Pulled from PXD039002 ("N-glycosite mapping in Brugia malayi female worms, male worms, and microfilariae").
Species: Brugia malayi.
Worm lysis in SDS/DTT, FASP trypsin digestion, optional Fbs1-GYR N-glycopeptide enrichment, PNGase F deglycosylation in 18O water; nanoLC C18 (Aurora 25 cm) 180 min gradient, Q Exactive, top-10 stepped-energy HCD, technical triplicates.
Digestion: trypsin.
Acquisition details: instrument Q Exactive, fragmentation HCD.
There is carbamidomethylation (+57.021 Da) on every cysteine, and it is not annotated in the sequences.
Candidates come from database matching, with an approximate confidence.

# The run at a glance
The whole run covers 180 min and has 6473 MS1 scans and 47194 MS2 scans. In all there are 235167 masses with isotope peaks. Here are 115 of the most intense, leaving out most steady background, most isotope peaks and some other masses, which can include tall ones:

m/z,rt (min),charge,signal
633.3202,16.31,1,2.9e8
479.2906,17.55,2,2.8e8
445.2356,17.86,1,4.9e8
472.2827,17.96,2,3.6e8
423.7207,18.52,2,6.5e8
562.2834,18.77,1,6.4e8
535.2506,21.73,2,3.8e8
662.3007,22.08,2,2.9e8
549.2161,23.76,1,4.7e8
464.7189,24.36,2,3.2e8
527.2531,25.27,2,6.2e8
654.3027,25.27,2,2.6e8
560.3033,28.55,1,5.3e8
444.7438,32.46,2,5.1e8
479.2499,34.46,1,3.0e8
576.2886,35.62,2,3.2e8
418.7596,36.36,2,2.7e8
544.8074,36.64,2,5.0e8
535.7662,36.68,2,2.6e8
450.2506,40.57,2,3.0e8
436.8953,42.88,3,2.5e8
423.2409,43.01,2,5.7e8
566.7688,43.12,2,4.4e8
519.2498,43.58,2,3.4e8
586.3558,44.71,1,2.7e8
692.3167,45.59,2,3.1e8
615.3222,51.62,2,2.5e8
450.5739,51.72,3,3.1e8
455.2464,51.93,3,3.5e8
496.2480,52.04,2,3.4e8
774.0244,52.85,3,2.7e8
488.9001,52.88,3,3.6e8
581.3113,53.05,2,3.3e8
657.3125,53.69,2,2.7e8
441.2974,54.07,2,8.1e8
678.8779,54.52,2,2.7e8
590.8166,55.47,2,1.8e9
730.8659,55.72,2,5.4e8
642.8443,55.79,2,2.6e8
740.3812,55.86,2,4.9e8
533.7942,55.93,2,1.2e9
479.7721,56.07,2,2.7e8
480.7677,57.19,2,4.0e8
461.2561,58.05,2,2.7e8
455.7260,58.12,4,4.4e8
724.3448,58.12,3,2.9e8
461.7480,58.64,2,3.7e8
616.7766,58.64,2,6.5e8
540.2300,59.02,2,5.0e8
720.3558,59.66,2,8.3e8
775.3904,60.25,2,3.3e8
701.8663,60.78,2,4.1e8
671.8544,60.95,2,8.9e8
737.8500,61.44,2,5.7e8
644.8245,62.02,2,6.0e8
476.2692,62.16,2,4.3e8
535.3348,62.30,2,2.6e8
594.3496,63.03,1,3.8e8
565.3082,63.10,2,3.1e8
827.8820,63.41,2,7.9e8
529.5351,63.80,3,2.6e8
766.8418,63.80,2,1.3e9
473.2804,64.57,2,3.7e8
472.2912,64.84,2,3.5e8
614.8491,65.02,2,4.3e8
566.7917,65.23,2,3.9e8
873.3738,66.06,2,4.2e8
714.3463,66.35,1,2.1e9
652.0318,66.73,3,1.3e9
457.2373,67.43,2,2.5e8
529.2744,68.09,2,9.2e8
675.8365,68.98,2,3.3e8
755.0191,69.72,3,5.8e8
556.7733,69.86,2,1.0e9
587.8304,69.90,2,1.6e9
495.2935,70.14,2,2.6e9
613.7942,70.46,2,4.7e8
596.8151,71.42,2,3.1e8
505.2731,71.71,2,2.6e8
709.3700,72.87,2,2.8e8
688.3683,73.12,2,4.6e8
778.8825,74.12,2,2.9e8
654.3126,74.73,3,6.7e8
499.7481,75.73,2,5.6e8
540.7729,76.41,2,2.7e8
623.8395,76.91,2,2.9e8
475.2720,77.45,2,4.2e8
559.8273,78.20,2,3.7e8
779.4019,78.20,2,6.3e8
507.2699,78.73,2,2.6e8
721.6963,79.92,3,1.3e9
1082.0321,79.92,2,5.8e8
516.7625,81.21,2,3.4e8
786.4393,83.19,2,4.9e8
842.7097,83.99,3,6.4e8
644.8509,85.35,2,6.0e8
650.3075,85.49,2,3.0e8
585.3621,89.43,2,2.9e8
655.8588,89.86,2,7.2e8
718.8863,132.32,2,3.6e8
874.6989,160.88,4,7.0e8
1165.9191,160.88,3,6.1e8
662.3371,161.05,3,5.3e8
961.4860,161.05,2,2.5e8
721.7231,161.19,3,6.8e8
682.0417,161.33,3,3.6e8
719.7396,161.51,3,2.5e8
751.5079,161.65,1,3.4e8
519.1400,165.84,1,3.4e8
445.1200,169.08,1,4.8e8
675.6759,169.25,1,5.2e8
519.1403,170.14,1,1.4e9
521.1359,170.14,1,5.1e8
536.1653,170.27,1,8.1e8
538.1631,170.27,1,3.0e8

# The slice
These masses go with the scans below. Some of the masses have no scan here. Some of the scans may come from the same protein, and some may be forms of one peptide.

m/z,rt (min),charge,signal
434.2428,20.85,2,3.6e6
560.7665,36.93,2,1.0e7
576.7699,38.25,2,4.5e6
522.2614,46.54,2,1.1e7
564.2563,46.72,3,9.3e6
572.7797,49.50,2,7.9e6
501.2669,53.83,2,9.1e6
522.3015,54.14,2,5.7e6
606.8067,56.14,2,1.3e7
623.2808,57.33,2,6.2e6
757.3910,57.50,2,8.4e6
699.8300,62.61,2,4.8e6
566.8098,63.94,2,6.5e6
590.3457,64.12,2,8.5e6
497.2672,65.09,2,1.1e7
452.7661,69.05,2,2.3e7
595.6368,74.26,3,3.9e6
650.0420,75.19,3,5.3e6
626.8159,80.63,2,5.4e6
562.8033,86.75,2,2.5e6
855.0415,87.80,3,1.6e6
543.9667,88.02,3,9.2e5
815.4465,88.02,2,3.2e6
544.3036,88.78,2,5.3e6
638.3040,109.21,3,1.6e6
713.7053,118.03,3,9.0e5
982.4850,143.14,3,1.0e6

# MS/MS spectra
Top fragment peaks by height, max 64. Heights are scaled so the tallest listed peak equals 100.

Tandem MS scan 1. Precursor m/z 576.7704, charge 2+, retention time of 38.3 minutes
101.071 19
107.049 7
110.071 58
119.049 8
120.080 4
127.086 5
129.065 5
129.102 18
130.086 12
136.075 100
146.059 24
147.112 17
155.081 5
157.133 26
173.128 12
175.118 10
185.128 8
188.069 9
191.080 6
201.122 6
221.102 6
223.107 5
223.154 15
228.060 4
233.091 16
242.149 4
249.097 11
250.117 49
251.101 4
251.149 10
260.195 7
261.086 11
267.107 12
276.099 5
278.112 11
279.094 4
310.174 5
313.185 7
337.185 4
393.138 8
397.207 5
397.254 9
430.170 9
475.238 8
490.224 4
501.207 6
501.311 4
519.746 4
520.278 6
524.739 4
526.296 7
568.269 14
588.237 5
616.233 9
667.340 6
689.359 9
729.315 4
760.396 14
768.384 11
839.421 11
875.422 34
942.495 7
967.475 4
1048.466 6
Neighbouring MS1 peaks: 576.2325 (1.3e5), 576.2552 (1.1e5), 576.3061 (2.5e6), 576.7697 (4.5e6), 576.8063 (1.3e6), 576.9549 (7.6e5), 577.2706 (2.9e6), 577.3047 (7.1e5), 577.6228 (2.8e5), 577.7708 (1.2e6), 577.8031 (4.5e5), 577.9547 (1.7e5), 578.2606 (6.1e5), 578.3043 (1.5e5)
Fragment ions: 147.112 is y1 +K, 260.195 is y2 +I, 397.254 is y3 +H, 526.296 is y4 +E, 689.359 is y5 +Y, 760.396 is y6 +A, 875.422 is y7 +D, 519.746 is y8++ +Y, 278.112 is b2 +NY, 393.138 is b3 +D, 129.102 is y1-H2O, 130.086 is y1-NH3, 261.086 is b2-NH3, 250.117 is a2, 223.154 is int HI-CO, 249.097 is int EH-H2O, 251.101 is int YD-CO, 251.149 is int HI, 267.107 is int EH, 279.094 is int YD, 430.170 is int YEH, 501.207 is int AYEH, 110.071 is immonium H, 136.075 is immonium Y
Call: NYDAYEHIK (prob. 99%)
Source protein: COX6C domain-containing protein (Bm1698, A0A4E9FIS2)

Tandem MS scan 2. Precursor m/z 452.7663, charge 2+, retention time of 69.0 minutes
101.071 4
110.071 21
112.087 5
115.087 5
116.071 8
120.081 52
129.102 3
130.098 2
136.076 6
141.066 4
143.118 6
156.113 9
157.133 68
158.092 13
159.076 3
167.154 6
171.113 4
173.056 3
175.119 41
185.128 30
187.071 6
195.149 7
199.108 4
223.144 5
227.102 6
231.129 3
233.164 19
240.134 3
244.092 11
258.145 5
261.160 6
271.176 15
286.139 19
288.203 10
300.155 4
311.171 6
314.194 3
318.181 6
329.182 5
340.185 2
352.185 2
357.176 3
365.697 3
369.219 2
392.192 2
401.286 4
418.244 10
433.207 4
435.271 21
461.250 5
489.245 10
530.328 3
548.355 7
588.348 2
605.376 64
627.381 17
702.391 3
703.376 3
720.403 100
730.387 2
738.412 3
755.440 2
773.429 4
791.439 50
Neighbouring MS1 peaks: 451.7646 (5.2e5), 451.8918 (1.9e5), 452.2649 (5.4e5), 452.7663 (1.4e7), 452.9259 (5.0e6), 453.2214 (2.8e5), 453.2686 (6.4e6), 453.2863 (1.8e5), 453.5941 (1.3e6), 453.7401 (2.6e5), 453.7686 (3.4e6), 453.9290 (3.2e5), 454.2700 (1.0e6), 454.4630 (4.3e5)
Fragment ions: 175.119 is y1 +R, 288.203 is y2 +L, 435.271 is y3 +F, 548.355 is y4 +L, 605.376 is y5 +G, 720.403 is y6 +D, 791.439 is y7 +A, 185.128 is b2 +LA, 300.155 is b3 +D, 357.176 is b4 +G, 158.092 is y1-NH3, 271.176 is y2-NH3, 418.244 is y3-NH3, 588.348 is y5-NH3, 702.391 is y6-H2O, 703.376 is y6-NH3, 773.429 is y7-H2O, 157.133 is a2, 329.182 is a4, 143.118 is int GL-CO, 159.076 is int AD-CO, 171.113 is int GL, 173.056 is int DG, 187.071 is int AD, 233.164 is int LF-CO, 244.092 is int ADG, 261.160 is int LF, 286.139 is int DGL, 318.181 is int GLF, 433.207 is int DGLF, 112.087 is immonium R-NH3, 120.081 is immonium F
Call: LADGLFLR (prob. 99%)
Source protein: Isocitrate dehydrogenase [NAD] subunit, mitochondrial (Bm7104, A0A4E9EW33)

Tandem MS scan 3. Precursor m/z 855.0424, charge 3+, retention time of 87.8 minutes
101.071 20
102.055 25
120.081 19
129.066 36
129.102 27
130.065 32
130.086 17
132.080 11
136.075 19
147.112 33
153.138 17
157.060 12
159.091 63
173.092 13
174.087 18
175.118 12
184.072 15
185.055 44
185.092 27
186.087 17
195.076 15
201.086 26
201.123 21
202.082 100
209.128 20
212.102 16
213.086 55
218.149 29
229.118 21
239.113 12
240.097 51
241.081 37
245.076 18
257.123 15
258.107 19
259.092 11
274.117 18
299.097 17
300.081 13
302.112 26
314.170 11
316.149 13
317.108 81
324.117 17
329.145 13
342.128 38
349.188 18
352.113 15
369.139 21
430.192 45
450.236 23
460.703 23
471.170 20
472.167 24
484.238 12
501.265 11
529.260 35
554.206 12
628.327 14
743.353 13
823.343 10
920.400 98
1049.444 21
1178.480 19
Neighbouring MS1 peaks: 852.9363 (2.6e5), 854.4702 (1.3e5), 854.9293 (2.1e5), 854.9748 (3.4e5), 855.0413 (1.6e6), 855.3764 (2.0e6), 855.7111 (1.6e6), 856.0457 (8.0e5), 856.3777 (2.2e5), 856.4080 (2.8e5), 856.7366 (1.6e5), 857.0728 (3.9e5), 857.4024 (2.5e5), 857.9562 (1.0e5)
Fragment ions: -
Call: none found

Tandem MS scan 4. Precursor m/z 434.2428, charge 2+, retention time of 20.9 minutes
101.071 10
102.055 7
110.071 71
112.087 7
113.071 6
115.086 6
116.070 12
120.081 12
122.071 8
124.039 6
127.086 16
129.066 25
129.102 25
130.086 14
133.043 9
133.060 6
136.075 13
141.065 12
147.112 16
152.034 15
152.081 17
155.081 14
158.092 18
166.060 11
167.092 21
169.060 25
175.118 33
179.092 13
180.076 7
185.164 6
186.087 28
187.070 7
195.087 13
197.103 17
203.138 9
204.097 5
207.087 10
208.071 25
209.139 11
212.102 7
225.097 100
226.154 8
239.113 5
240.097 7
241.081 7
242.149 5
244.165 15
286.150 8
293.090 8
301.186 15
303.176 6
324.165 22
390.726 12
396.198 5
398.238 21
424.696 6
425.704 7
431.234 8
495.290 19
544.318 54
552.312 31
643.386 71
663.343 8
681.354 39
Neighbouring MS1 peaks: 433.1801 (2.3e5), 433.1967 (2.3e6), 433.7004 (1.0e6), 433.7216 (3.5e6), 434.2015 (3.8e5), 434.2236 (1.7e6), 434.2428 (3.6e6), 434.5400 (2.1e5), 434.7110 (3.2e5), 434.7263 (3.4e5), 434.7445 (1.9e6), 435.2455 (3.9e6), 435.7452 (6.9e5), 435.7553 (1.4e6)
Fragment ions: 175.118 is y1 +R, 303.176 is y2 +Q, 431.234 is y3 +Q, 544.318 is y4 +L, 643.386 is y5 +V, 390.726 is y6++ +H, 225.097 is b2 +SH, 324.165 is b3 +V, 158.092 is y1-NH3, 286.150 is y2-NH3, 207.087 is b2-H2O, 197.103 is a2, 101.071 is immonium Q, 110.071 is immonium H, 112.087 is immonium R-NH3
Call: SHVLQQR (prob. 99%)
Source protein: Isocitrate dehydrogenase [NAD] subunit, mitochondrial (Bm7104, A0A4E9EW33)
Likely co-fragmented peptide: GQEGPPGPK (2+, m/z 433.72): 147.112 is y1, 186.087 is b2, 244.165 is y2, 301.186 is y3, 398.238 is y4, 495.290 is y5, 552.312 is y6, 681.354 is y7

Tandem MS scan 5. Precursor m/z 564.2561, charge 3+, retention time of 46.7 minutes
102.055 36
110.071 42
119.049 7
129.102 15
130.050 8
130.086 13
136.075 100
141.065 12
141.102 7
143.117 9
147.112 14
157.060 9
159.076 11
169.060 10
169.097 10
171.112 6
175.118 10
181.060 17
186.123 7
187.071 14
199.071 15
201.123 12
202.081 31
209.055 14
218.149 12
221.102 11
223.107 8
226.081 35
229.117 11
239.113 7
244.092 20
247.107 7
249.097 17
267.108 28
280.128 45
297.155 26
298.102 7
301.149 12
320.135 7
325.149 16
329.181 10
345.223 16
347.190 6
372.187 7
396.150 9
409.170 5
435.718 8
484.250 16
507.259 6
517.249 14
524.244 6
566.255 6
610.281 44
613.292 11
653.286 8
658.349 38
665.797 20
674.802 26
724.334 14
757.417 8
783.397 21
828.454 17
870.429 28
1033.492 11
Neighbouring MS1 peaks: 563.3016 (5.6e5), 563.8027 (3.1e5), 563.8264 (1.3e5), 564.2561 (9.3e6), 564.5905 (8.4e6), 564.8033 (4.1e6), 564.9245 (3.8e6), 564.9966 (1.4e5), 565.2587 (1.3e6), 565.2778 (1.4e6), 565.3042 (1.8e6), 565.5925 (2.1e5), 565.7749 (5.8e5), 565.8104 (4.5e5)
Fragment ions: 147.112 is y1 +K, 218.149 is y2 +A, 347.190 is y3 +E, 484.250 is y4 +H, 613.292 is y5 +E, 783.397 is y7 +GL, 870.429 is y8 +S, 435.718 is y8++, 1033.492 is y9 +Y, 517.249 is y9++, 610.281 is y11++ +GE, 674.802 is y12++ +E, 724.334 is y13++ +V, 244.092 is b2 +EN, 129.102 is y1-H2O, 130.086 is y1-NH3, 201.123 is y2-NH3, 329.181 is y3-H2O, 665.797 is y12-H2O++, 226.081 is b2-H2O, 325.149 is b3-H2O, 102.055 is a1, 143.117 is int GL-CO, 159.076 is int EG-CO, 169.060 is int EG-H2O, 171.112 is int GL, 187.071 is int EG, 229.117 is int VE, 239.113 is int EH-CO, 249.097 is int EH-H2O, 267.108 is int EH, 396.150 is int EHE, 110.071 is immonium H, 136.075 is immonium Y
Call: ENVEGEYSGLEHEAK (prob. 99%)
Source protein: Isocitrate dehydrogenase [NAD] subunit, mitochondrial (Bm7104, A0A4E9EW33)

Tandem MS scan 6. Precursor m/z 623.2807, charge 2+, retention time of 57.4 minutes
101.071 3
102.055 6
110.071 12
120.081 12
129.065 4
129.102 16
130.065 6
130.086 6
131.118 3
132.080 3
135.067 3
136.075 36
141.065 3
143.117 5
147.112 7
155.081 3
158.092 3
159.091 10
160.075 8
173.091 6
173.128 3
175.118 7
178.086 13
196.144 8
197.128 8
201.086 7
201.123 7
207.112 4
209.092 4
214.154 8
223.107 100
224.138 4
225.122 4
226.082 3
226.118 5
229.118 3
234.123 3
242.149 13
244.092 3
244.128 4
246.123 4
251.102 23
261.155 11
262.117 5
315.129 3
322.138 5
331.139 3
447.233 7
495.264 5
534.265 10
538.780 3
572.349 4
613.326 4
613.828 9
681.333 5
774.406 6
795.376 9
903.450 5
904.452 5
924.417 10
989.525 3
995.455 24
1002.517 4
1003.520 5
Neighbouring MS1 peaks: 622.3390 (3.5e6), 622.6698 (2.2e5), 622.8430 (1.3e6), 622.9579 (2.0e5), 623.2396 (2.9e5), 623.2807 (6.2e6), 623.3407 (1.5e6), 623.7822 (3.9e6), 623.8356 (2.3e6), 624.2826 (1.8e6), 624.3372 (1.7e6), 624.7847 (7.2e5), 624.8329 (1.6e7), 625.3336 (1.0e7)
Fragment ions: 147.112 is y1 +K, 261.155 is y2 +N, 447.233 is y3 +W, 534.265 is y4 +S, 681.333 is y5 +F, 795.376 is y6 +N, 924.417 is y7 +E, 995.455 is y8 +A, 251.102 is b2 +SY, 322.138 is b3 +A, 129.102 is y1-H2O, 130.086 is y1-NH3, 244.128 is y2-NH3, 223.107 is a2, 173.091 is int AE-CO, 201.086 is int AE, 226.082 is int EN-H2O, 234.123 is int NF-CO, 244.092 is int EN, 262.117 is int NF, 315.129 is int AEN, 102.055 is immonium E, 120.081 is immonium F, 136.075 is immonium Y, 159.091 is immonium W
Call: SYAENFSWNK (prob. 99%)
Source protein: NADH dehydrogenase [ubiquinone] iron-sulfur protein 4, mitochondrial (bma-lpd-5, A0A0I9NA81)

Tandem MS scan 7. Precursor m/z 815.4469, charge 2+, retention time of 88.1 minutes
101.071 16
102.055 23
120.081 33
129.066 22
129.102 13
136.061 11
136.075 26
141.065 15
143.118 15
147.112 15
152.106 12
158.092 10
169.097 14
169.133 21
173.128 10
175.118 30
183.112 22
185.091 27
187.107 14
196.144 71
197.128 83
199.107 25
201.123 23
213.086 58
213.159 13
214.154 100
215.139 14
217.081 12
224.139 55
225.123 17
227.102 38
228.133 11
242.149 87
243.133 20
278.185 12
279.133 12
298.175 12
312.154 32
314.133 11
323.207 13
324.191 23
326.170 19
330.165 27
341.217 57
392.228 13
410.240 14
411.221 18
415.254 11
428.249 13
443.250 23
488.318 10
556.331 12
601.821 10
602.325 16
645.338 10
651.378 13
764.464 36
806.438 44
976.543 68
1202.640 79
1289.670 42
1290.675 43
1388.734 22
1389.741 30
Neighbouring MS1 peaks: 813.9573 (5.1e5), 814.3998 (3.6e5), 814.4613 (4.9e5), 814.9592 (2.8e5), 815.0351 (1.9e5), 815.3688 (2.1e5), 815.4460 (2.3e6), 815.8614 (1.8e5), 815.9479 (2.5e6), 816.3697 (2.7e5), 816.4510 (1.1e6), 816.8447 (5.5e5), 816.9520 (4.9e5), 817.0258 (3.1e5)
Fragment ions: 175.118 is y1 +R, 488.318 is y4 +TIV, 651.378 is y5 +Y, 764.464 is y6 +I, 976.543 is y8 +PD, 1202.640 is y10 +PE, 601.821 is y10++, 1289.670 is y11 +S, 645.338 is y11++, 1388.734 is y12 +V, 242.149 is b2 +QL, 341.217 is b3 +V, 428.249 is b4 +S, 158.092 is y1-NH3, 224.139 is b2-H2O, 225.123 is b2-NH3, 323.207 is b3-H2O, 324.191 is b3-NH3, 410.240 is b4-H2O, 411.221 is b4-NH3, 101.071 is a1, 214.154 is a2, 806.438 is precursor-H2O++, 169.097 is int VS-H2O, 185.091 is int SP, 187.107 is int VS, 197.128 is int TI-H2O, 199.107 is int PE-CO, 213.086 is int PD, 213.159 is int LV, 215.139 is int TI, 227.102 is int PE, 314.133 is int SPE, 326.170 is int PDI, 102.055 is immonium E, 136.075 is immonium Y, 1290.675 is y11 M+1, 1389.741 is y12 M+1
Call: QLVSPEPDIYTIVR (prob. 99%)
Source protein: BMA-PPM-1 (bma-ppm-1.a, A0A1U7F423)

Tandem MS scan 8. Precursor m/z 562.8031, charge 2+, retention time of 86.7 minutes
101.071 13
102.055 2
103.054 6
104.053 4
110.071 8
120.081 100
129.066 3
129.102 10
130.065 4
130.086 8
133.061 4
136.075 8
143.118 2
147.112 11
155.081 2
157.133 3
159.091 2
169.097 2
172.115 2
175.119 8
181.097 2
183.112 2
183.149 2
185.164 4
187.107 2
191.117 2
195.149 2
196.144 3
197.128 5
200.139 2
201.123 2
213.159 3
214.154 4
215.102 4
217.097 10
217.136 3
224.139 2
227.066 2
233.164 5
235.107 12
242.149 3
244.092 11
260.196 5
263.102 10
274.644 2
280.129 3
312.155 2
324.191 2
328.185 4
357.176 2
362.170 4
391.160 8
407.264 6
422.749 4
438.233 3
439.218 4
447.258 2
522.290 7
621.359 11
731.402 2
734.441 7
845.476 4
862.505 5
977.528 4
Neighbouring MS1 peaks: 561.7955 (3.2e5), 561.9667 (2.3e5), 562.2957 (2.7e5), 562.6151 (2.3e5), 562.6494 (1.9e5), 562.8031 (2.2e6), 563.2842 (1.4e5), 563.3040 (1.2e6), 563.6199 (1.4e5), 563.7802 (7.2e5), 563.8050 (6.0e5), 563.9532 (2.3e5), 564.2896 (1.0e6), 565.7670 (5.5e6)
Fragment ions: 147.112 is y1 +K, 260.196 is y2 +I, 407.264 is y3 +F, 522.290 is y4 +D, 621.359 is y5 +V, 734.441 is y6 +I, 862.505 is y7 +Q, 977.528 is y8 +D, 263.102 is b2 +FD, 391.160 is b3 +Q, 129.102 is y1-H2O, 130.086 is y1-NH3, 845.476 is y7-NH3, 422.749 is y7-H2O++, 235.107 is a2, 185.164 is int IV-CO, 187.107 is int VD-CO, 213.159 is int IV, 214.154 is int QI-CO, 215.102 is int VD, 242.149 is int QI, 244.092 is int DQ, 328.185 is int IVD, 357.176 is int DQI, 362.170 is int VDF, 101.071 is immonium Q, 120.081 is immonium F
Call: FDQIVDFIK (prob. 99%)
Source protein: GPN-loop GTPase (bma-gop-2, A0A0K0IZB0)

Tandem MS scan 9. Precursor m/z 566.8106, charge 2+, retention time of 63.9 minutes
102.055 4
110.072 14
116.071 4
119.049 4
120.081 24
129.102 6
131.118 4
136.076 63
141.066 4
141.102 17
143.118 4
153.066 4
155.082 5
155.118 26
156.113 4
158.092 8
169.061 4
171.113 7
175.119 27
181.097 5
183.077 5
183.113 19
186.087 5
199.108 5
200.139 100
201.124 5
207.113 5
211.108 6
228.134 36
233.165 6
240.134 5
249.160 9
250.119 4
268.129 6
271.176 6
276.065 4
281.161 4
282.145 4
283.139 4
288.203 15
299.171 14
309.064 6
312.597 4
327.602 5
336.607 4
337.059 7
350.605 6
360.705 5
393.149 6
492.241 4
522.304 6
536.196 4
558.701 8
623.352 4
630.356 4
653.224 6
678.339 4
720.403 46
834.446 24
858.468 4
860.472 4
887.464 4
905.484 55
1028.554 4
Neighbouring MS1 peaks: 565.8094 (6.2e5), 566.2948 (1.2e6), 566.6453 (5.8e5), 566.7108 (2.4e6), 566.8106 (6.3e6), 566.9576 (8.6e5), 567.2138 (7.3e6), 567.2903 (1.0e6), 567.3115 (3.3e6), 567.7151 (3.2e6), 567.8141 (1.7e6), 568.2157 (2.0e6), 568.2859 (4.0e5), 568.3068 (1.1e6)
Fragment ions: 175.119 is y1 +R, 288.203 is y2 +I, 522.304 is y4 +SF, 623.352 is y5 +T, 720.403 is y6 +P, 360.705 is y6++, 834.446 is y7 +N, 905.484 is y8 +A, 228.134 is b2 +NI, 299.171 is b3 +A, 158.092 is y1-NH3, 211.108 is b2-NH3, 281.161 is b3-H2O, 282.145 is b3-NH3, 200.139 is a2, 271.176 is a3, 171.113 is int PT-CO, 181.097 is int PT-H2O, 186.087 is int AN, 199.108 is int PT, 283.139 is int ANP, 120.081 is immonium F
Call: NIANPTSFIR (prob. 99%)
Source protein: Isocitrate dehydrogenase [NAD] subunit, mitochondrial (Bm7104, A0A4E9EW33)

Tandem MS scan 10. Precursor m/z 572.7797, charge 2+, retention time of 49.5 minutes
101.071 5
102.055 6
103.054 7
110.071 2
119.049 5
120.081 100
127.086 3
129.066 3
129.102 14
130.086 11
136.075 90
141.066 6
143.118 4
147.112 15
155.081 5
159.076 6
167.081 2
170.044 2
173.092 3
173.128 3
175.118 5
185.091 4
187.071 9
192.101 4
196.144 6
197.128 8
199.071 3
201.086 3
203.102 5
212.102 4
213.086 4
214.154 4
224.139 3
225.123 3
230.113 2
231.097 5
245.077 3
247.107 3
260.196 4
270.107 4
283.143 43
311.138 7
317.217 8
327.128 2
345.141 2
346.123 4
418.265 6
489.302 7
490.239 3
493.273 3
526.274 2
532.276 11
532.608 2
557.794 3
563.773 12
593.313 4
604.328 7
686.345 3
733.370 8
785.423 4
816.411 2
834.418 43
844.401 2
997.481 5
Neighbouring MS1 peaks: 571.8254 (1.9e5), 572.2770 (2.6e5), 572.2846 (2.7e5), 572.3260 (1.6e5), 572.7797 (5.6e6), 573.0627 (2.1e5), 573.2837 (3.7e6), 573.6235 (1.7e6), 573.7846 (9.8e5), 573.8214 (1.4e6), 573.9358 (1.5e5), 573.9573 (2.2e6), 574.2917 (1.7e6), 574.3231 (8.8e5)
Fragment ions: 147.112 is y1 +K, 260.196 is y2 +L, 317.217 is y3 +G, 418.265 is y4 +T, 489.302 is y5 +A, 604.328 is y6 +D, 733.370 is y7 +E, 834.418 is y8 +T, 997.481 is y9 +Y, 311.138 is b2 +FY, 129.102 is y1-H2O, 130.086 is y1-NH3, 816.411 is y8-H2O, 490.239 is y9-H2O++, 283.143 is a2, 563.773 is precursor-H2O++, 141.066 is int TG-H2O, 155.081 is int AT-H2O, 159.076 is int TG, 173.092 is int AT, 187.071 is int DA, 203.102 is int TE-CO, 212.102 is int ATG-H2O, 213.086 is int TE-H2O, 230.113 is int ATG, 231.097 is int TE, 245.077 is int ED, 345.141 is int DATG, 346.123 is int TED, 102.055 is immonium E, 120.081 is immonium F, 136.075 is immonium Y
Call: FYTEDATGLK (prob. 99%)
Source protein: Protein transport protein Sec61 subunit beta (Bm14070, A0A1P6BMZ2)

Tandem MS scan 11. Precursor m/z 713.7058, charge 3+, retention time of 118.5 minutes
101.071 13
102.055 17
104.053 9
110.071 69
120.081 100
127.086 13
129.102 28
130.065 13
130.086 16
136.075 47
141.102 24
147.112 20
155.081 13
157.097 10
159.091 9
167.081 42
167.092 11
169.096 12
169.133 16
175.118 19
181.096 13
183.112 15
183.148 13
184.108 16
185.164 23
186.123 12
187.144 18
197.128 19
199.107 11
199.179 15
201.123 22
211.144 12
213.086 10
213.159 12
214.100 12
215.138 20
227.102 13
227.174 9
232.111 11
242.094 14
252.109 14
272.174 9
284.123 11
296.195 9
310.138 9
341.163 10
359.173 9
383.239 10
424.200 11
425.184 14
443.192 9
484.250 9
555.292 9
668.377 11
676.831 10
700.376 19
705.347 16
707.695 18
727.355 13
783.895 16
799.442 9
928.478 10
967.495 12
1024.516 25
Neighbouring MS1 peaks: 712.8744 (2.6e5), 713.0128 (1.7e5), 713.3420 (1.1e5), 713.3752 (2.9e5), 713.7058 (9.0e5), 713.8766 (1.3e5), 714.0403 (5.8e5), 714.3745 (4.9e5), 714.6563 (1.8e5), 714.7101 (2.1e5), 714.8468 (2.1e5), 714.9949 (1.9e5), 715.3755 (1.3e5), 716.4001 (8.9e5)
Fragment ions: 147.112 is y1 +K, 383.239 is y3 +HV, 967.495 is y8, 484.250 is y8++, 1024.516 is y9 +G, 676.831 is y13++, 727.355 is y14++ +T, 783.895 is y15++ +L, 359.173 is b3 +QMV, 129.102 is y1-H2O, 130.086 is y1-NH3, 242.094 is b2-H2O, 341.163 is b3-H2O, 443.192 is b4-NH3, 555.292 is b5-H2O, 668.377 is b6-H2O, 101.071 is a1, 232.111 is a2, 707.695 is precursor-H2O+++, 284.123 is int GPE, 102.055 is immonium E, 104.053 is immonium M, 110.071 is immonium H
Call: QMVTLLTGDGVGPEMINHVK (prob. 90%)
Source protein: Isocitrate dehydrogenase [NAD] subunit, mitochondrial (Bm7104, A0A4E9EW33)

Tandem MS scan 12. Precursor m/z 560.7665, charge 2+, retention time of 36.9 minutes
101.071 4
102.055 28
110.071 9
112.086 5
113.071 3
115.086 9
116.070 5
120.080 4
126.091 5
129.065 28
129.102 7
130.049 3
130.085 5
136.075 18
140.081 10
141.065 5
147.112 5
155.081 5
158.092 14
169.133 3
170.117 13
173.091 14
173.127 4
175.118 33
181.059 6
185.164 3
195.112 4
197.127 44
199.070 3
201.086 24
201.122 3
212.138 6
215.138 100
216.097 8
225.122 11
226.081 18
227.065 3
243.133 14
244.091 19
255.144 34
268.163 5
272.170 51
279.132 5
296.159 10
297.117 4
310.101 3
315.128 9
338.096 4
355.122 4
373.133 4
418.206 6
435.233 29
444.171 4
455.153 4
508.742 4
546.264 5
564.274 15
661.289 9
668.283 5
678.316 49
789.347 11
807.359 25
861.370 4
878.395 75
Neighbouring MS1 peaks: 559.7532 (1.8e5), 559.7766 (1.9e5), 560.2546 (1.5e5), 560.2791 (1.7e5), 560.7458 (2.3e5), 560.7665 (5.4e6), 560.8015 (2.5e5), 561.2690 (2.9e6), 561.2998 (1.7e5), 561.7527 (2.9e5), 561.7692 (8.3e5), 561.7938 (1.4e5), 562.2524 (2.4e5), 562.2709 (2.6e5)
Fragment ions: 175.118 is y1 +R, 272.170 is y2 +P, 435.233 is y3 +Y, 564.274 is y4 +E, 678.316 is y5 +N, 807.359 is y6 +E, 878.395 is y7 +A, 243.133 is b2 +EI, 158.092 is y1-NH3, 255.144 is y2-NH3, 418.206 is y3-NH3, 546.264 is y4-H2O, 661.289 is y5-NH3, 789.347 is y6-H2O, 861.370 is y7-NH3, 225.122 is b2-H2O, 296.159 is b3-H2O, 668.283 is b6-H2O, 102.055 is a1, 215.138 is a2, 173.091 is int AE-CO, 201.086 is int AE, 216.097 is int EN-CO, 226.081 is int EN-H2O, 244.091 is int EN, 297.117 is int AEN-H2O, 315.128 is int AEN, 355.122 is int ENE-H2O, 373.133 is int ENE, 444.171 is int AENE, 112.086 is immonium R-NH3, 136.075 is immonium Y
Call: EIAENEYPR (prob. 99%)
Source protein: Isocitrate dehydrogenase [NAD] subunit, mitochondrial (Bm7104, A0A4E9EW33)

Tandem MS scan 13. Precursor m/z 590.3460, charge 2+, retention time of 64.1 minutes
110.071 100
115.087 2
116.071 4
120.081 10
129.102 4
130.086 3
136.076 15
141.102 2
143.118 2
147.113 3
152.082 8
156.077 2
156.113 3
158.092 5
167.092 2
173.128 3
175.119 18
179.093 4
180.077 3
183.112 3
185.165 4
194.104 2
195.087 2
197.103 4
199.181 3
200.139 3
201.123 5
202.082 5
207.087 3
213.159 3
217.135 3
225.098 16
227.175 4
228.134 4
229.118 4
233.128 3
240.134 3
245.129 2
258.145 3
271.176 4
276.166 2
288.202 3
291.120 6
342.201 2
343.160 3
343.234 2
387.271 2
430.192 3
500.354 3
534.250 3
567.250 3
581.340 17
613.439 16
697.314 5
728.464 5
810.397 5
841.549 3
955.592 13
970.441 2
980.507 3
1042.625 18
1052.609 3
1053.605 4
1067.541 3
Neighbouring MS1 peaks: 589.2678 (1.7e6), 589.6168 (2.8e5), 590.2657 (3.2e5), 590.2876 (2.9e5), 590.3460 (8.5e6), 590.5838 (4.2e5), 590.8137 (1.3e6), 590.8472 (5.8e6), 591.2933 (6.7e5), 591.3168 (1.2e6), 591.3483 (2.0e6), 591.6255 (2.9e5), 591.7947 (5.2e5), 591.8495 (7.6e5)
Fragment ions: 175.119 is y1 +R, 288.202 is y2 +I, 387.271 is y3 +V, 500.354 is y4 +L, 613.439 is y5 +I, 728.464 is y6 +D, 841.549 is y7 +L, 955.592 is y8 +N, 1042.625 is y9 +S, 225.098 is b2 +HS, 567.250 is b5 +NLD, 158.092 is y1-NH3, 271.176 is y2-NH3, 207.087 is b2-H2O, 197.103 is a2, 581.340 is precursor-H2O++, 185.165 is int LV-CO, 199.181 is int IL-CO, 200.139 is int NL-CO, 201.123 is int LD-CO, 202.082 is int SN, 213.159 is int LV, 227.175 is int IL, 228.134 is int NL, 229.118 is int LD, 342.201 is int LDI, 343.160 is int NLD, 430.192 is int SNLD, 110.071 is immonium H
Call: HSNLDILVIR (prob. 99%)
Source protein: Isocitrate dehydrogenase [NAD] subunit, mitochondrial (Bm7104, A0A4E9EW33)

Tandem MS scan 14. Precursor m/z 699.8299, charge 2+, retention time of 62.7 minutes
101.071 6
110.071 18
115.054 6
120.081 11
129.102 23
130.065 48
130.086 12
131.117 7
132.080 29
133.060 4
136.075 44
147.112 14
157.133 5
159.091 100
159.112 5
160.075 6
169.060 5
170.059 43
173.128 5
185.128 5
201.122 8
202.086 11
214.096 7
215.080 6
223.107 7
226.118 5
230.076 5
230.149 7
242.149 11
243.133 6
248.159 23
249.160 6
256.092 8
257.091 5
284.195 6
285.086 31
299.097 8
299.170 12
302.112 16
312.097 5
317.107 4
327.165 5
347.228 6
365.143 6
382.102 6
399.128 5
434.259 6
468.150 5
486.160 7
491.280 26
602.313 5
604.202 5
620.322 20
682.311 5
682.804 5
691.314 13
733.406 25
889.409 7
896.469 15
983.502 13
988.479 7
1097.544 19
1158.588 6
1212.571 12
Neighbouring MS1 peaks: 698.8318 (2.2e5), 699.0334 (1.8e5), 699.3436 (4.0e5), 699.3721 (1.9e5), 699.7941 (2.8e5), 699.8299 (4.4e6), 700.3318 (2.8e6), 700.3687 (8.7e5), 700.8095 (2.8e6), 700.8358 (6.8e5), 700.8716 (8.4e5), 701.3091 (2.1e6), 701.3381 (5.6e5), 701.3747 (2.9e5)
Fragment ions: 147.112 is y1 +K, 248.159 is y2 +T, 347.228 is y3 +V, 434.259 is y4 +S, 491.280 is y5 +G, 620.322 is y6 +E, 733.406 is y7 +L, 896.469 is y8 +Y, 983.502 is y9 +S, 1097.544 is y10 +N, 1212.571 is y11 +D, 302.112 is b2 +WD, 129.102 is y1-H2O, 130.086 is y1-NH3, 230.149 is y2-H2O, 602.313 is y6-H2O, 399.128 is b3-NH3, 486.160 is b4-NH3, 691.314 is precursor-NH3++, 173.128 is int VT-CO, 201.122 is int VT, 230.076 is int DN, 243.133 is int LE, 299.097 is int DNS-H2O, 317.107 is int DNS, 365.143 is int NSY, 136.075 is immonium Y, 159.091 is immonium W
Call: WDNSYLEGSVTK (prob. 99%)
Source protein: Tensin, putative (Bma-tns-1, A0A4E9FJH6)

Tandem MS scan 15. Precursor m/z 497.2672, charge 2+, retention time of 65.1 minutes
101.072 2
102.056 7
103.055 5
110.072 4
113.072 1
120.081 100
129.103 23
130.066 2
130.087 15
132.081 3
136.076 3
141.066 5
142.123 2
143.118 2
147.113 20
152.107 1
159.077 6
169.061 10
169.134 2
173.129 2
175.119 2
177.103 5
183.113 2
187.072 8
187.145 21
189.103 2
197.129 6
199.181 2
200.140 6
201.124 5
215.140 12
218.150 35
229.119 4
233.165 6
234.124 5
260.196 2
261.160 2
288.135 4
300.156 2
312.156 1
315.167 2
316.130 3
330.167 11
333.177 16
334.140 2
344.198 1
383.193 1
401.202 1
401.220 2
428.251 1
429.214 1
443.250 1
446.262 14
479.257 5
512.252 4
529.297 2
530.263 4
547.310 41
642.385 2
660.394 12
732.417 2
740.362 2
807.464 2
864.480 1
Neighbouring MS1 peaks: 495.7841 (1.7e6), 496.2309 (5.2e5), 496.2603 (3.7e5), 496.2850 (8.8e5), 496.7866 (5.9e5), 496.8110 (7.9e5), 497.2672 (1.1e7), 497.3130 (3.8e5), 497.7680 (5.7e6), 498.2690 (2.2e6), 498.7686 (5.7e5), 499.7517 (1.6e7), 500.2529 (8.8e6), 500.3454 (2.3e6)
Fragment ions: 147.113 is y1 +K, 218.150 is y2 +A, 333.177 is y3 +D, 446.262 is y4 +L, 547.310 is y5 +T, 660.394 is y6 +L, 807.464 is y7 +F, 864.480 is y8 +G, 187.072 is b2 +EG, 334.140 is b3 +F, 129.103 is y1-H2O, 130.087 is y1-NH3, 200.140 is y2-H2O, 201.124 is y2-NH3, 315.167 is y3-H2O, 428.251 is y4-H2O, 529.297 is y5-H2O, 642.385 is y6-H2O, 169.061 is b2-H2O, 316.130 is b3-H2O, 429.214 is b4-H2O, 530.263 is b5-H2O, 102.056 is a1, 159.077 is a2, 187.145 is int LT-CO, 197.129 is int LT-H2O, 215.140 is int LT, 229.119 is int LD, 233.165 is int FL-CO, 261.160 is int FL, 300.156 is int LDA, 312.156 is int TLD-H2O, 330.167 is int TLD, 401.202 is int TLDA, 443.250 is int LTLD, 120.081 is immonium F
Call: EGFLTLDAK (prob. 99%)
Source protein: BMA-PPM-1 (bma-ppm-1.a, A0A1U7F423)

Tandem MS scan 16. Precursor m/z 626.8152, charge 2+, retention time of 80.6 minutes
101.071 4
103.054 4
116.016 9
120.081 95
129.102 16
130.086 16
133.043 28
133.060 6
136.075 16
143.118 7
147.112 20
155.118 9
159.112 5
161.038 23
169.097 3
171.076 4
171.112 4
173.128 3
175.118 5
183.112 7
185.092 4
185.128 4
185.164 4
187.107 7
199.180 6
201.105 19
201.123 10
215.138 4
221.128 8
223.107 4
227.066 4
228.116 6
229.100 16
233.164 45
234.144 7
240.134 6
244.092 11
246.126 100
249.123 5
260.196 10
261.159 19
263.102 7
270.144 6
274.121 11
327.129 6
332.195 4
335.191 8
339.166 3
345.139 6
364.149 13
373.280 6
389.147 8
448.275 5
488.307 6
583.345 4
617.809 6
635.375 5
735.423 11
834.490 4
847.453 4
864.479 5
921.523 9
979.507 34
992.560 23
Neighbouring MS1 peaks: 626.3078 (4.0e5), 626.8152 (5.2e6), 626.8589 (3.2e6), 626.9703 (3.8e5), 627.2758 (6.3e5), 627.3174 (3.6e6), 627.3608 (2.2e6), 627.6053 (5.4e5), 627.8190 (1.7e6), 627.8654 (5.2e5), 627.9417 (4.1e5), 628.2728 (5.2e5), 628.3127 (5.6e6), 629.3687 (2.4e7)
Fragment ions: 147.112 is y1 +K, 260.196 is y2 +L, 373.280 is y3 +L, 488.307 is y4 +D, 635.375 is y5 +F, 864.479 is y7 +QT, 979.507 is y8 +D, 274.121 is b2 +CI, 389.147 is b3 +D, 129.102 is y1-H2O, 130.086 is y1-NH3, 847.453 is y7-NH3, 133.043 is a1, 246.126 is a2, 617.809 is precursor-H2O++, 221.128 is int TF-CO, 244.092 is int DQ, 249.123 is int TF, 263.102 is int FD, 327.129 is int DQT-H2O, 345.139 is int DQT, 364.149 is int TFD, 101.071 is immonium Q, 120.081 is immonium F
Call: CIDQTFDLLK (prob. 99%)
Source protein: Tensin, putative (Bma-tns-1, A0A4E9FJH6)
Likely co-fragmented peptide: FLASVSTVLTSK (2+, m/z 626.86): 234.144 is y2, 261.159 is b2, 332.195 is b3, 335.191 is y3, 448.275 is y4, 735.423 is y7, 834.490 is y8, 921.523 is y9, 992.560 is y10

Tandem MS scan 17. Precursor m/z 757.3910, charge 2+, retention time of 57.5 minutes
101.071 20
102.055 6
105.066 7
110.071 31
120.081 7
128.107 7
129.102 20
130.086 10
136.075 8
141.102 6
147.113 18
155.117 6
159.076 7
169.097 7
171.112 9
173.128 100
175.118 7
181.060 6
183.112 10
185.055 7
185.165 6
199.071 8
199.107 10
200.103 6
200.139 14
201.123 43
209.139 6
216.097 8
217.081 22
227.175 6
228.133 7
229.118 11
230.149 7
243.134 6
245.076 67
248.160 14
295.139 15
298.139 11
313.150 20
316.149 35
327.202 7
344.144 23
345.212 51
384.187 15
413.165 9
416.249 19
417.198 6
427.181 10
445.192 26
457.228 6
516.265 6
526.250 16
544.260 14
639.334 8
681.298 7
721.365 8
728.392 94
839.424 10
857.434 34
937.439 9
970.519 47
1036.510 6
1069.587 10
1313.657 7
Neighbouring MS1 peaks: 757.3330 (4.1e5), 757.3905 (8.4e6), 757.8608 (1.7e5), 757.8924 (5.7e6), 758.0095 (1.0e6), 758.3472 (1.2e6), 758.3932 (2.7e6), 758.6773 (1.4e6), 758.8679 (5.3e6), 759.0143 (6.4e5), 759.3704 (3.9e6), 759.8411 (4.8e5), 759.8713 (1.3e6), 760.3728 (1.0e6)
Fragment ions: 147.113 is y1 +K, 248.160 is y2 +T, 345.212 is y3 +P, 416.249 is y4 +A, 728.392 is y7 +PSQ, 857.434 is y8 +E, 970.519 is y9 +L, 1069.587 is y10 +V, 1313.657 is y12 +DE, 201.123 is b2 +SI, 316.149 is b3 +D, 445.192 is b4 +E, 544.260 is b5 +V, 129.102 is y1-H2O, 130.086 is y1-NH3, 230.149 is y2-H2O, 327.202 is y3-H2O, 839.424 is y8-H2O, 183.112 is b2-H2O, 298.139 is b3-H2O, 427.181 is b4-H2O, 526.250 is b5-H2O, 639.334 is b6-H2O, 173.128 is a2, 417.198 is a4, 516.265 is a5, 141.102 is int AP-CO, 169.097 is int AP, 171.112 is int PT-CO, 199.107 is int PT, 200.103 is int QA, 216.097 is int SQ, 217.081 is int DE-CO, 229.118 is int ID, 243.134 is int LE, 245.076 is int DE, 295.139 is int PSQ-H2O, 313.150 is int PSQ, 344.144 is int DEV, 384.187 is int PSQA, 457.228 is int IDEV, 101.071 is immonium Q, 102.055 is immonium E
Call: SIDEVLEPSQAPTK (prob. 99%)
Source protein: NADH dehydrogenase [ubiquinone] iron-sulfur protein 4, mitochondrial (bma-lpd-5, A0A0I9NA81)

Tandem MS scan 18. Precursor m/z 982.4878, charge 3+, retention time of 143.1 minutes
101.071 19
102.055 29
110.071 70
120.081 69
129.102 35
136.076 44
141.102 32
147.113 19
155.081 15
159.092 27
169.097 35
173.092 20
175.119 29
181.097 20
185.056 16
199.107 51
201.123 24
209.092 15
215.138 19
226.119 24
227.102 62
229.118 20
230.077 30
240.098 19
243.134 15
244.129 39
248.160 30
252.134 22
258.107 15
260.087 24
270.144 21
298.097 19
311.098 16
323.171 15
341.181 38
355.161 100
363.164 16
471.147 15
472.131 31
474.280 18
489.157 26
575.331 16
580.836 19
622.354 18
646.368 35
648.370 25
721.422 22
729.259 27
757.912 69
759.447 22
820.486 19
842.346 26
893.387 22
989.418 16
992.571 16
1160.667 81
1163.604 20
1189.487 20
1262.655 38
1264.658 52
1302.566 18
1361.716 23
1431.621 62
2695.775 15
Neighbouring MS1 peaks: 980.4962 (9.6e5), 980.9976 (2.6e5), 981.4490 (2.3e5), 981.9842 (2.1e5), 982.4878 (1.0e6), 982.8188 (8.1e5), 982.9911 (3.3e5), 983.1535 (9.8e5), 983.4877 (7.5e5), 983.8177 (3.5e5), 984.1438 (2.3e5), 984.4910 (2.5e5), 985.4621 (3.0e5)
Fragment ions: 147.113 is y1 +K, 248.160 is y2 +T, 622.354 is y5 +NFI, 721.422 is y6 +V, 820.486 is y7 +V, 992.571 is y9 +TA, 1160.667 is y11 +PA, 580.836 is y11++, 757.912 is y14++ +PEQ, 729.259 is b6, 842.346 is b7 +I, 989.418 is b8 +F, 1189.487 is b10 +AE, 1302.566 is b11 +L, 1431.621 is b12 +E, 893.387 is b15++ +PEQ, 129.102 is y1-H2O, 226.119 is int ATA-H2O, 244.129 is int ATA, 252.134 is int PAT-H2O, 270.144 is int PAT, 341.181 is int PATA, 355.161 is int PEQ, 101.071 is immonium Q, 102.055 is immonium E, 110.071 is immonium H, 120.081 is immonium F
Call: TDNTCHIFAELEPEQPATAVVNFITK (prob. 99%)
Source protein: Tensin, putative (Bma-tns-1, A0A4E9FJH6)

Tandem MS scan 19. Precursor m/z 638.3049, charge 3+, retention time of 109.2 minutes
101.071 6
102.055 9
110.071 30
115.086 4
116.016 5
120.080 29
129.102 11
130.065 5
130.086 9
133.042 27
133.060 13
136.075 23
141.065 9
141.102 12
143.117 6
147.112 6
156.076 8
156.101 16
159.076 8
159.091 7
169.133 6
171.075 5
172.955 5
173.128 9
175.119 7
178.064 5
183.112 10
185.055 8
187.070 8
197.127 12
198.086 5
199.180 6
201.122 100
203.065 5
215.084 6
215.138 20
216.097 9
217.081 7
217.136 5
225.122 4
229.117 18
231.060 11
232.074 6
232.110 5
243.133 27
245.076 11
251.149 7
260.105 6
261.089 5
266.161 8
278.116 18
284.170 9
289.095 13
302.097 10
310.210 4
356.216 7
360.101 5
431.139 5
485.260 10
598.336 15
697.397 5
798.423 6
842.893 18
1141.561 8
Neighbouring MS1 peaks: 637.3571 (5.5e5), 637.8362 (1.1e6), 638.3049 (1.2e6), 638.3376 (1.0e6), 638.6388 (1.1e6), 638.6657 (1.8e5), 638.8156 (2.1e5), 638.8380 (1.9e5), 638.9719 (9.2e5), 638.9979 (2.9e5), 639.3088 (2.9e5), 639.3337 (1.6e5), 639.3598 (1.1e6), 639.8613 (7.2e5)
Fragment ions: 147.112 is y1 +K, 284.170 is y2 +H, 798.423 is y6, 1141.561 is y9 +DDI, 842.893 is y14++, 229.117 is b2 +DI, 129.102 is y1-H2O, 130.086 is y1-NH3, 266.161 is y2-H2O, 201.122 is a2, 302.097 is int ADD, 360.101 is int DDE, 431.139 is int ADDE, 101.071 is immonium Q, 102.055 is immonium E, 110.071 is immonium H, 133.042 is immonium C(cam)
Call: DIADDELDDICQILHK (prob. 90%)
Source protein: Bm12813 (Bm12813, A0A0I9N7S1)

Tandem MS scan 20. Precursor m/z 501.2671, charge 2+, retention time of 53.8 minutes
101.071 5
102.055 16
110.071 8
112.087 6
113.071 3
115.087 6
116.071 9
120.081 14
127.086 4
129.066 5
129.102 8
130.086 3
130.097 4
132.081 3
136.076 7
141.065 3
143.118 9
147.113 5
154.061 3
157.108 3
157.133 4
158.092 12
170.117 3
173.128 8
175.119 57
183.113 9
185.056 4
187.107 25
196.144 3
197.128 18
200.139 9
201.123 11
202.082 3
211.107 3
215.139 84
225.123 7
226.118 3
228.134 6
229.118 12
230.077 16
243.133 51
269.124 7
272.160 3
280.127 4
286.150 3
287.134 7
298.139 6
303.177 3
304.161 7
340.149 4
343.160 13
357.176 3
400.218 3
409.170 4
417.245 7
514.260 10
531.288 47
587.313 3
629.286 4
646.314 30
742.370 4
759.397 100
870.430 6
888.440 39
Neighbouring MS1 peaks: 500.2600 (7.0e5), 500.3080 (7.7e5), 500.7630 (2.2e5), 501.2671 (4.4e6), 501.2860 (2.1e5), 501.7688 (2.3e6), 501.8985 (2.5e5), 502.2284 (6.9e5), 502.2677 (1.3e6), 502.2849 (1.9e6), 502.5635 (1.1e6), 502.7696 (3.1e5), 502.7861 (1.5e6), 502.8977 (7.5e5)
Fragment ions: 175.119 is y1 +R, 304.161 is y2 +E, 417.245 is y3 +L, 531.288 is y4 +N, 646.314 is y5 +D, 759.397 is y6 +L, 888.440 is y7 +E, 243.133 is b2 +IE, 157.108 is y1-H2O, 158.092 is y1-NH3, 286.150 is y2-H2O, 287.134 is y2-NH3, 400.218 is y3-NH3, 514.260 is y4-NH3, 629.286 is y5-NH3, 742.370 is y6-NH3, 870.430 is y7-H2O, 225.123 is b2-H2O, 215.139 is a2, 200.139 is int NL-CO, 201.123 is int LD-CO, 202.082 is int DN-CO, 228.134 is int NL, 229.118 is int LD, 230.077 is int DN, 343.160 is int LDN, 357.176 is int NLE, 102.055 is immonium E, 112.087 is immonium R-NH3
Call: IELDNLER (prob. 99%)
Source protein: NADH dehydrogenase [ubiquinone] iron-sulfur protein 4, mitochondrial (bma-lpd-5, A0A0I9NA81)

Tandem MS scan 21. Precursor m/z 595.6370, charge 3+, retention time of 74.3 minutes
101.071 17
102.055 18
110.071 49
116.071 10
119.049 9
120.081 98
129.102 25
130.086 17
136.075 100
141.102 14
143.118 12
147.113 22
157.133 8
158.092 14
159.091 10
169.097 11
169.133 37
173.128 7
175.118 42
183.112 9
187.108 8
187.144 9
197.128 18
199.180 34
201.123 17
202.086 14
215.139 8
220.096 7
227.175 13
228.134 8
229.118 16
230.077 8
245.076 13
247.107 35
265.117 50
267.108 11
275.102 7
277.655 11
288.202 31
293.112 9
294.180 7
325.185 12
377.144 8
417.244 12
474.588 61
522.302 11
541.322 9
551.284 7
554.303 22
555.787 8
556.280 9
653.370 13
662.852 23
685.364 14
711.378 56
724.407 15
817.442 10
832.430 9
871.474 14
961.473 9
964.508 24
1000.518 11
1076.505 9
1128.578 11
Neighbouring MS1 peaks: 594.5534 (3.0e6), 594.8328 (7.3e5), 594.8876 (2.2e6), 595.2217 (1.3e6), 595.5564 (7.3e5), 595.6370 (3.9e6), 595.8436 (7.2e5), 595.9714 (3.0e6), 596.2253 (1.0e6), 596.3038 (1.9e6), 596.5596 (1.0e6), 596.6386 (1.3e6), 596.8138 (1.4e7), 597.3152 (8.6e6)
Fragment ions: 175.118 is y1 +R, 288.202 is y2 +L, 417.244 is y3 +E, 554.303 is y4 +H, 277.655 is y4++, 653.370 is y5 +V, 724.407 is y6 +A, 871.474 is y7 +F, 1000.518 is y8 +E, 1128.578 is y9 +Q, 662.852 is y11++ +PV, 711.378 is y12++ +P, 474.588 is y12+++, 293.112 is b2 +EY, 158.092 is y1-NH3, 555.787 is y9-H2O++, 556.280 is y9-NH3++, 275.102 is b2-H2O, 102.055 is a1, 265.117 is a2, 141.102 is int AP-CO, 169.097 is int AP, 169.133 is int PV-CO, 197.128 is int PV, 228.134 is int VQ, 267.108 is int HE, 294.180 is int PPV, 325.185 is int PVQ, 551.284 is int PPVQE, 101.071 is immonium Q, 110.071 is immonium H, 120.081 is immonium F, 136.075 is immonium Y
Call: EYAPPVQEFAVHELR (prob. 99%)
Source protein: mannose-6-phosphate isomerase (Bm13978, A0A4E9EY54)

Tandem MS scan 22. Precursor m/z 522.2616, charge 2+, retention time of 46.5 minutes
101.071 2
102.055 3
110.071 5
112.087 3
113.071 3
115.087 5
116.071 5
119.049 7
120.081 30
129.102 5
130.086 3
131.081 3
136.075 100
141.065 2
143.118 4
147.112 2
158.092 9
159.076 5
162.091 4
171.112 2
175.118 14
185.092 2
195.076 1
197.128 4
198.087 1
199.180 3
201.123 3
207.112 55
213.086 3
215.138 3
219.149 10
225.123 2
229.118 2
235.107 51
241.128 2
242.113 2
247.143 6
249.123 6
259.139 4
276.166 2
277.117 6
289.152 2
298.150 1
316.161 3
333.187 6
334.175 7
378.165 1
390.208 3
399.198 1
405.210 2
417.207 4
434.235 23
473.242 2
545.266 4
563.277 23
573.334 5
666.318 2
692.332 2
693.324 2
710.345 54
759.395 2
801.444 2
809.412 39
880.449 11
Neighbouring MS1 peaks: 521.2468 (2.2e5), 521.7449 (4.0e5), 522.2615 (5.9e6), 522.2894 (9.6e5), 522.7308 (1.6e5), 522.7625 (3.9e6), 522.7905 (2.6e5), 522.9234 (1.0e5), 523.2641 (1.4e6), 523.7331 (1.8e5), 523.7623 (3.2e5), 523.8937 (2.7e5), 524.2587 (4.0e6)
Fragment ions: 175.118 is y1 +R, 276.166 is y2 +T, 333.187 is y3 +G, 434.235 is y4 +T, 563.277 is y5 +E, 710.345 is y6 +F, 809.412 is y7 +V, 405.210 is y7++, 880.449 is y8 +A, 235.107 is b2 +YA, 334.175 is b3 +V, 158.092 is y1-NH3, 259.139 is y2-NH3, 417.207 is y4-NH3, 545.266 is y5-H2O, 692.332 is y6-H2O, 316.161 is b3-H2O, 693.324 is b6-H2O, 207.112 is a2, 131.081 is int TG-CO, 141.065 is int TG-H2O, 143.118 is int AV-CO, 159.076 is int TG, 171.112 is int AV, 219.149 is int VF-CO, 247.143 is int VF, 249.123 is int FE-CO, 277.117 is int FE, 378.165 is int FET, 102.055 is immonium E, 112.087 is immonium R-NH3, 120.081 is immonium F, 136.075 is immonium Y
Call: YAVFETGTR (prob. 99%)
Source protein: Isocitrate dehydrogenase [NAD] subunit, mitochondrial (Bm7104, A0A4E9EW33)

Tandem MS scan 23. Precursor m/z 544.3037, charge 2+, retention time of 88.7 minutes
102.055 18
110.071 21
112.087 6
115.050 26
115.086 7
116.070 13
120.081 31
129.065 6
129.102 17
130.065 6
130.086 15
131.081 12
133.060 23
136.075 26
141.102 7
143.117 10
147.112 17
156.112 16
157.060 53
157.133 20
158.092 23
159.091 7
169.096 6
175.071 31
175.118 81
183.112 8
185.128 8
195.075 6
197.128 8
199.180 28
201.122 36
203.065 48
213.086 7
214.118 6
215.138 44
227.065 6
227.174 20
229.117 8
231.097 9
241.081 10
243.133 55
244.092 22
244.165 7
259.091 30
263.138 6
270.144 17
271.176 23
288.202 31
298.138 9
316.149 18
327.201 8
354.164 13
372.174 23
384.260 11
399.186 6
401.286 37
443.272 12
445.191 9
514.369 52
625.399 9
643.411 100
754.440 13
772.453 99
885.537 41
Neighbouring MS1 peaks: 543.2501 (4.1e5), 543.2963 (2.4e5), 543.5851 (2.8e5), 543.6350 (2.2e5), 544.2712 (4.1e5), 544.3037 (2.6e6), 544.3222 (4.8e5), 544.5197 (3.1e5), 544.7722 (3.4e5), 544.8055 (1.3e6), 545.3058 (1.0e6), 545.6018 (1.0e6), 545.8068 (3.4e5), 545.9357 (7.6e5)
Fragment ions: 175.118 is y1 +R, 288.202 is y2 +L, 401.286 is y3 +L, 514.369 is y4 +L, 643.411 is y5 +E, 772.453 is y6 +E, 885.537 is y7 +L, 443.272 is y7++, 203.065 is b2 +SD, 316.149 is b3 +L, 445.191 is b4 +E, 158.092 is y1-NH3, 271.176 is y2-NH3, 384.260 is y3-NH3, 625.399 is y5-H2O, 754.440 is y6-H2O, 298.138 is b3-H2O, 175.071 is a2, 199.180 is int LL-CO, 201.122 is int DL-CO, 215.138 is int LE-CO, 227.174 is int LL, 229.117 is int DL, 231.097 is int EE-CO, 241.081 is int EE-H2O, 243.133 is int LE, 259.091 is int EE, 354.164 is int LEE-H2O, 372.174 is int LEE, 102.055 is immonium E, 112.087 is immonium R-NH3
Call: SDLEELLLR (prob. 99%)
Source protein: mannose-6-phosphate isomerase (Bm13978, A0A4E9EY54)

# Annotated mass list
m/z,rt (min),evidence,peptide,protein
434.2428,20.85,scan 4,SHVLQQR,"Isocitrate dehydrogenase [NAD] subunit, mitochondrial (A0A4E9EW33)"
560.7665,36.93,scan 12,EIAENEYPR,"Isocitrate dehydrogenase [NAD] subunit, mitochondrial (A0A4E9EW33)"
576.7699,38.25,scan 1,NYDAYEHIK,COX6C domain-containing protein (A0A4E9FIS2)
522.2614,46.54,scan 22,YAVFETGTR,"Isocitrate dehydrogenase [NAD] subunit, mitochondrial (A0A4E9EW33)"
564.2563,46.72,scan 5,ENVEGEYSGLEHEAK,"Isocitrate dehydrogenase [NAD] subunit, mitochondrial (A0A4E9EW33)"
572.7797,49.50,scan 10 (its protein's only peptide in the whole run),FYTEDATGLK,Protein transport protein Sec61 subunit beta (A0A1P6BMZ2) (rests on one peptide)
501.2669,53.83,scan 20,IELDNLER,bma-lpd-5
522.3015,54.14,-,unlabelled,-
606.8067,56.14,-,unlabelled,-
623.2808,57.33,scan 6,SYAENFSWNK,bma-lpd-5
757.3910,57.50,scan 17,SIDEVLEPSQAPTK,bma-lpd-5
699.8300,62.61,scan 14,WDNSYLEGSVTK,Bma-tns-1
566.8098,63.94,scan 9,NIANPTSFIR,"Isocitrate dehydrogenase [NAD] subunit, mitochondrial (A0A4E9EW33)"
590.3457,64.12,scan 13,HSNLDILVIR,"Isocitrate dehydrogenase [NAD] subunit, mitochondrial (A0A4E9EW33)"
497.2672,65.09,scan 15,EGFLTLDAK,bma-ppm-1.a
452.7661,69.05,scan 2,LADGLFLR,"Isocitrate dehydrogenase [NAD] subunit, mitochondrial (A0A4E9EW33)"
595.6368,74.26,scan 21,EYAPPVQEFAVHELR,mannose-6-phosphate isomerase (A0A4E9EY54)
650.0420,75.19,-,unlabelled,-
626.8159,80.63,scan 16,CIDQTFDLLK,Bma-tns-1
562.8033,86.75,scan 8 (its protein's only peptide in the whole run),FDQIVDFIK,bma-gop-2 (rests on one peptide)
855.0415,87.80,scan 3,unlabelled,-
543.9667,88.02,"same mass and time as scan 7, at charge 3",QLVSPEPDIYTIVR,bma-ppm-1.a
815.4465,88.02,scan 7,QLVSPEPDIYTIVR,bma-ppm-1.a
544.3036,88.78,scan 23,SDLEELLLR,mannose-6-phosphate isomerase (A0A4E9EY54)
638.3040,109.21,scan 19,DIADDELDDICQILHK,Bm12813 (A0A0I9N7S1)
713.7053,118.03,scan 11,QMVTLLTGDGVGPEMINHVK,"Isocitrate dehydrogenase [NAD] subunit, mitochondrial (A0A4E9EW33)"
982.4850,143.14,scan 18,TDNTCHIFAELEPEQPATAVVNFITK,Bma-tns-1

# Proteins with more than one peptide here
- Scans 2, 4, 5, 9, 11, 12, 13 and 22: 8 peptides of Isocitrate dehydrogenase [NAD] subunit, mitochondrial (Bm7104, A0A4E9EW33). These scans cover residues 43-49, 60-79, 164-188, 233-240, 244-252, 310-318 and 328-337 of its 474 residues.
- Scans 6, 17 and 20: 3 peptides of NADH dehydrogenase [ubiquinone] iron-sulfur protein 4, mitochondrial (bma-lpd-5, A0A0I9NA81). These scans cover residues 38-51, 100-107 and 162-171 of its 178 residues.
- Scans 7 and 15: 2 peptides of BMA-PPM-1 (bma-ppm-1.a, A0A1U7F423). These scans cover residues 115-123 and 225-238 of its 395 residues.
- Scans 14, 16 and 18: 3 peptides of Tensin, putative (Bma-tns-1, A0A4E9FJH6). These scans cover residues 1329-1338, 1388-1399 and 1418-1443 of its 1449 residues.
- Scans 21 and 23: 2 peptides of mannose-6-phosphate isomerase (Bm13978, A0A4E9EY54). These scans cover residues 220-228 and 321-335 of its 401 residues.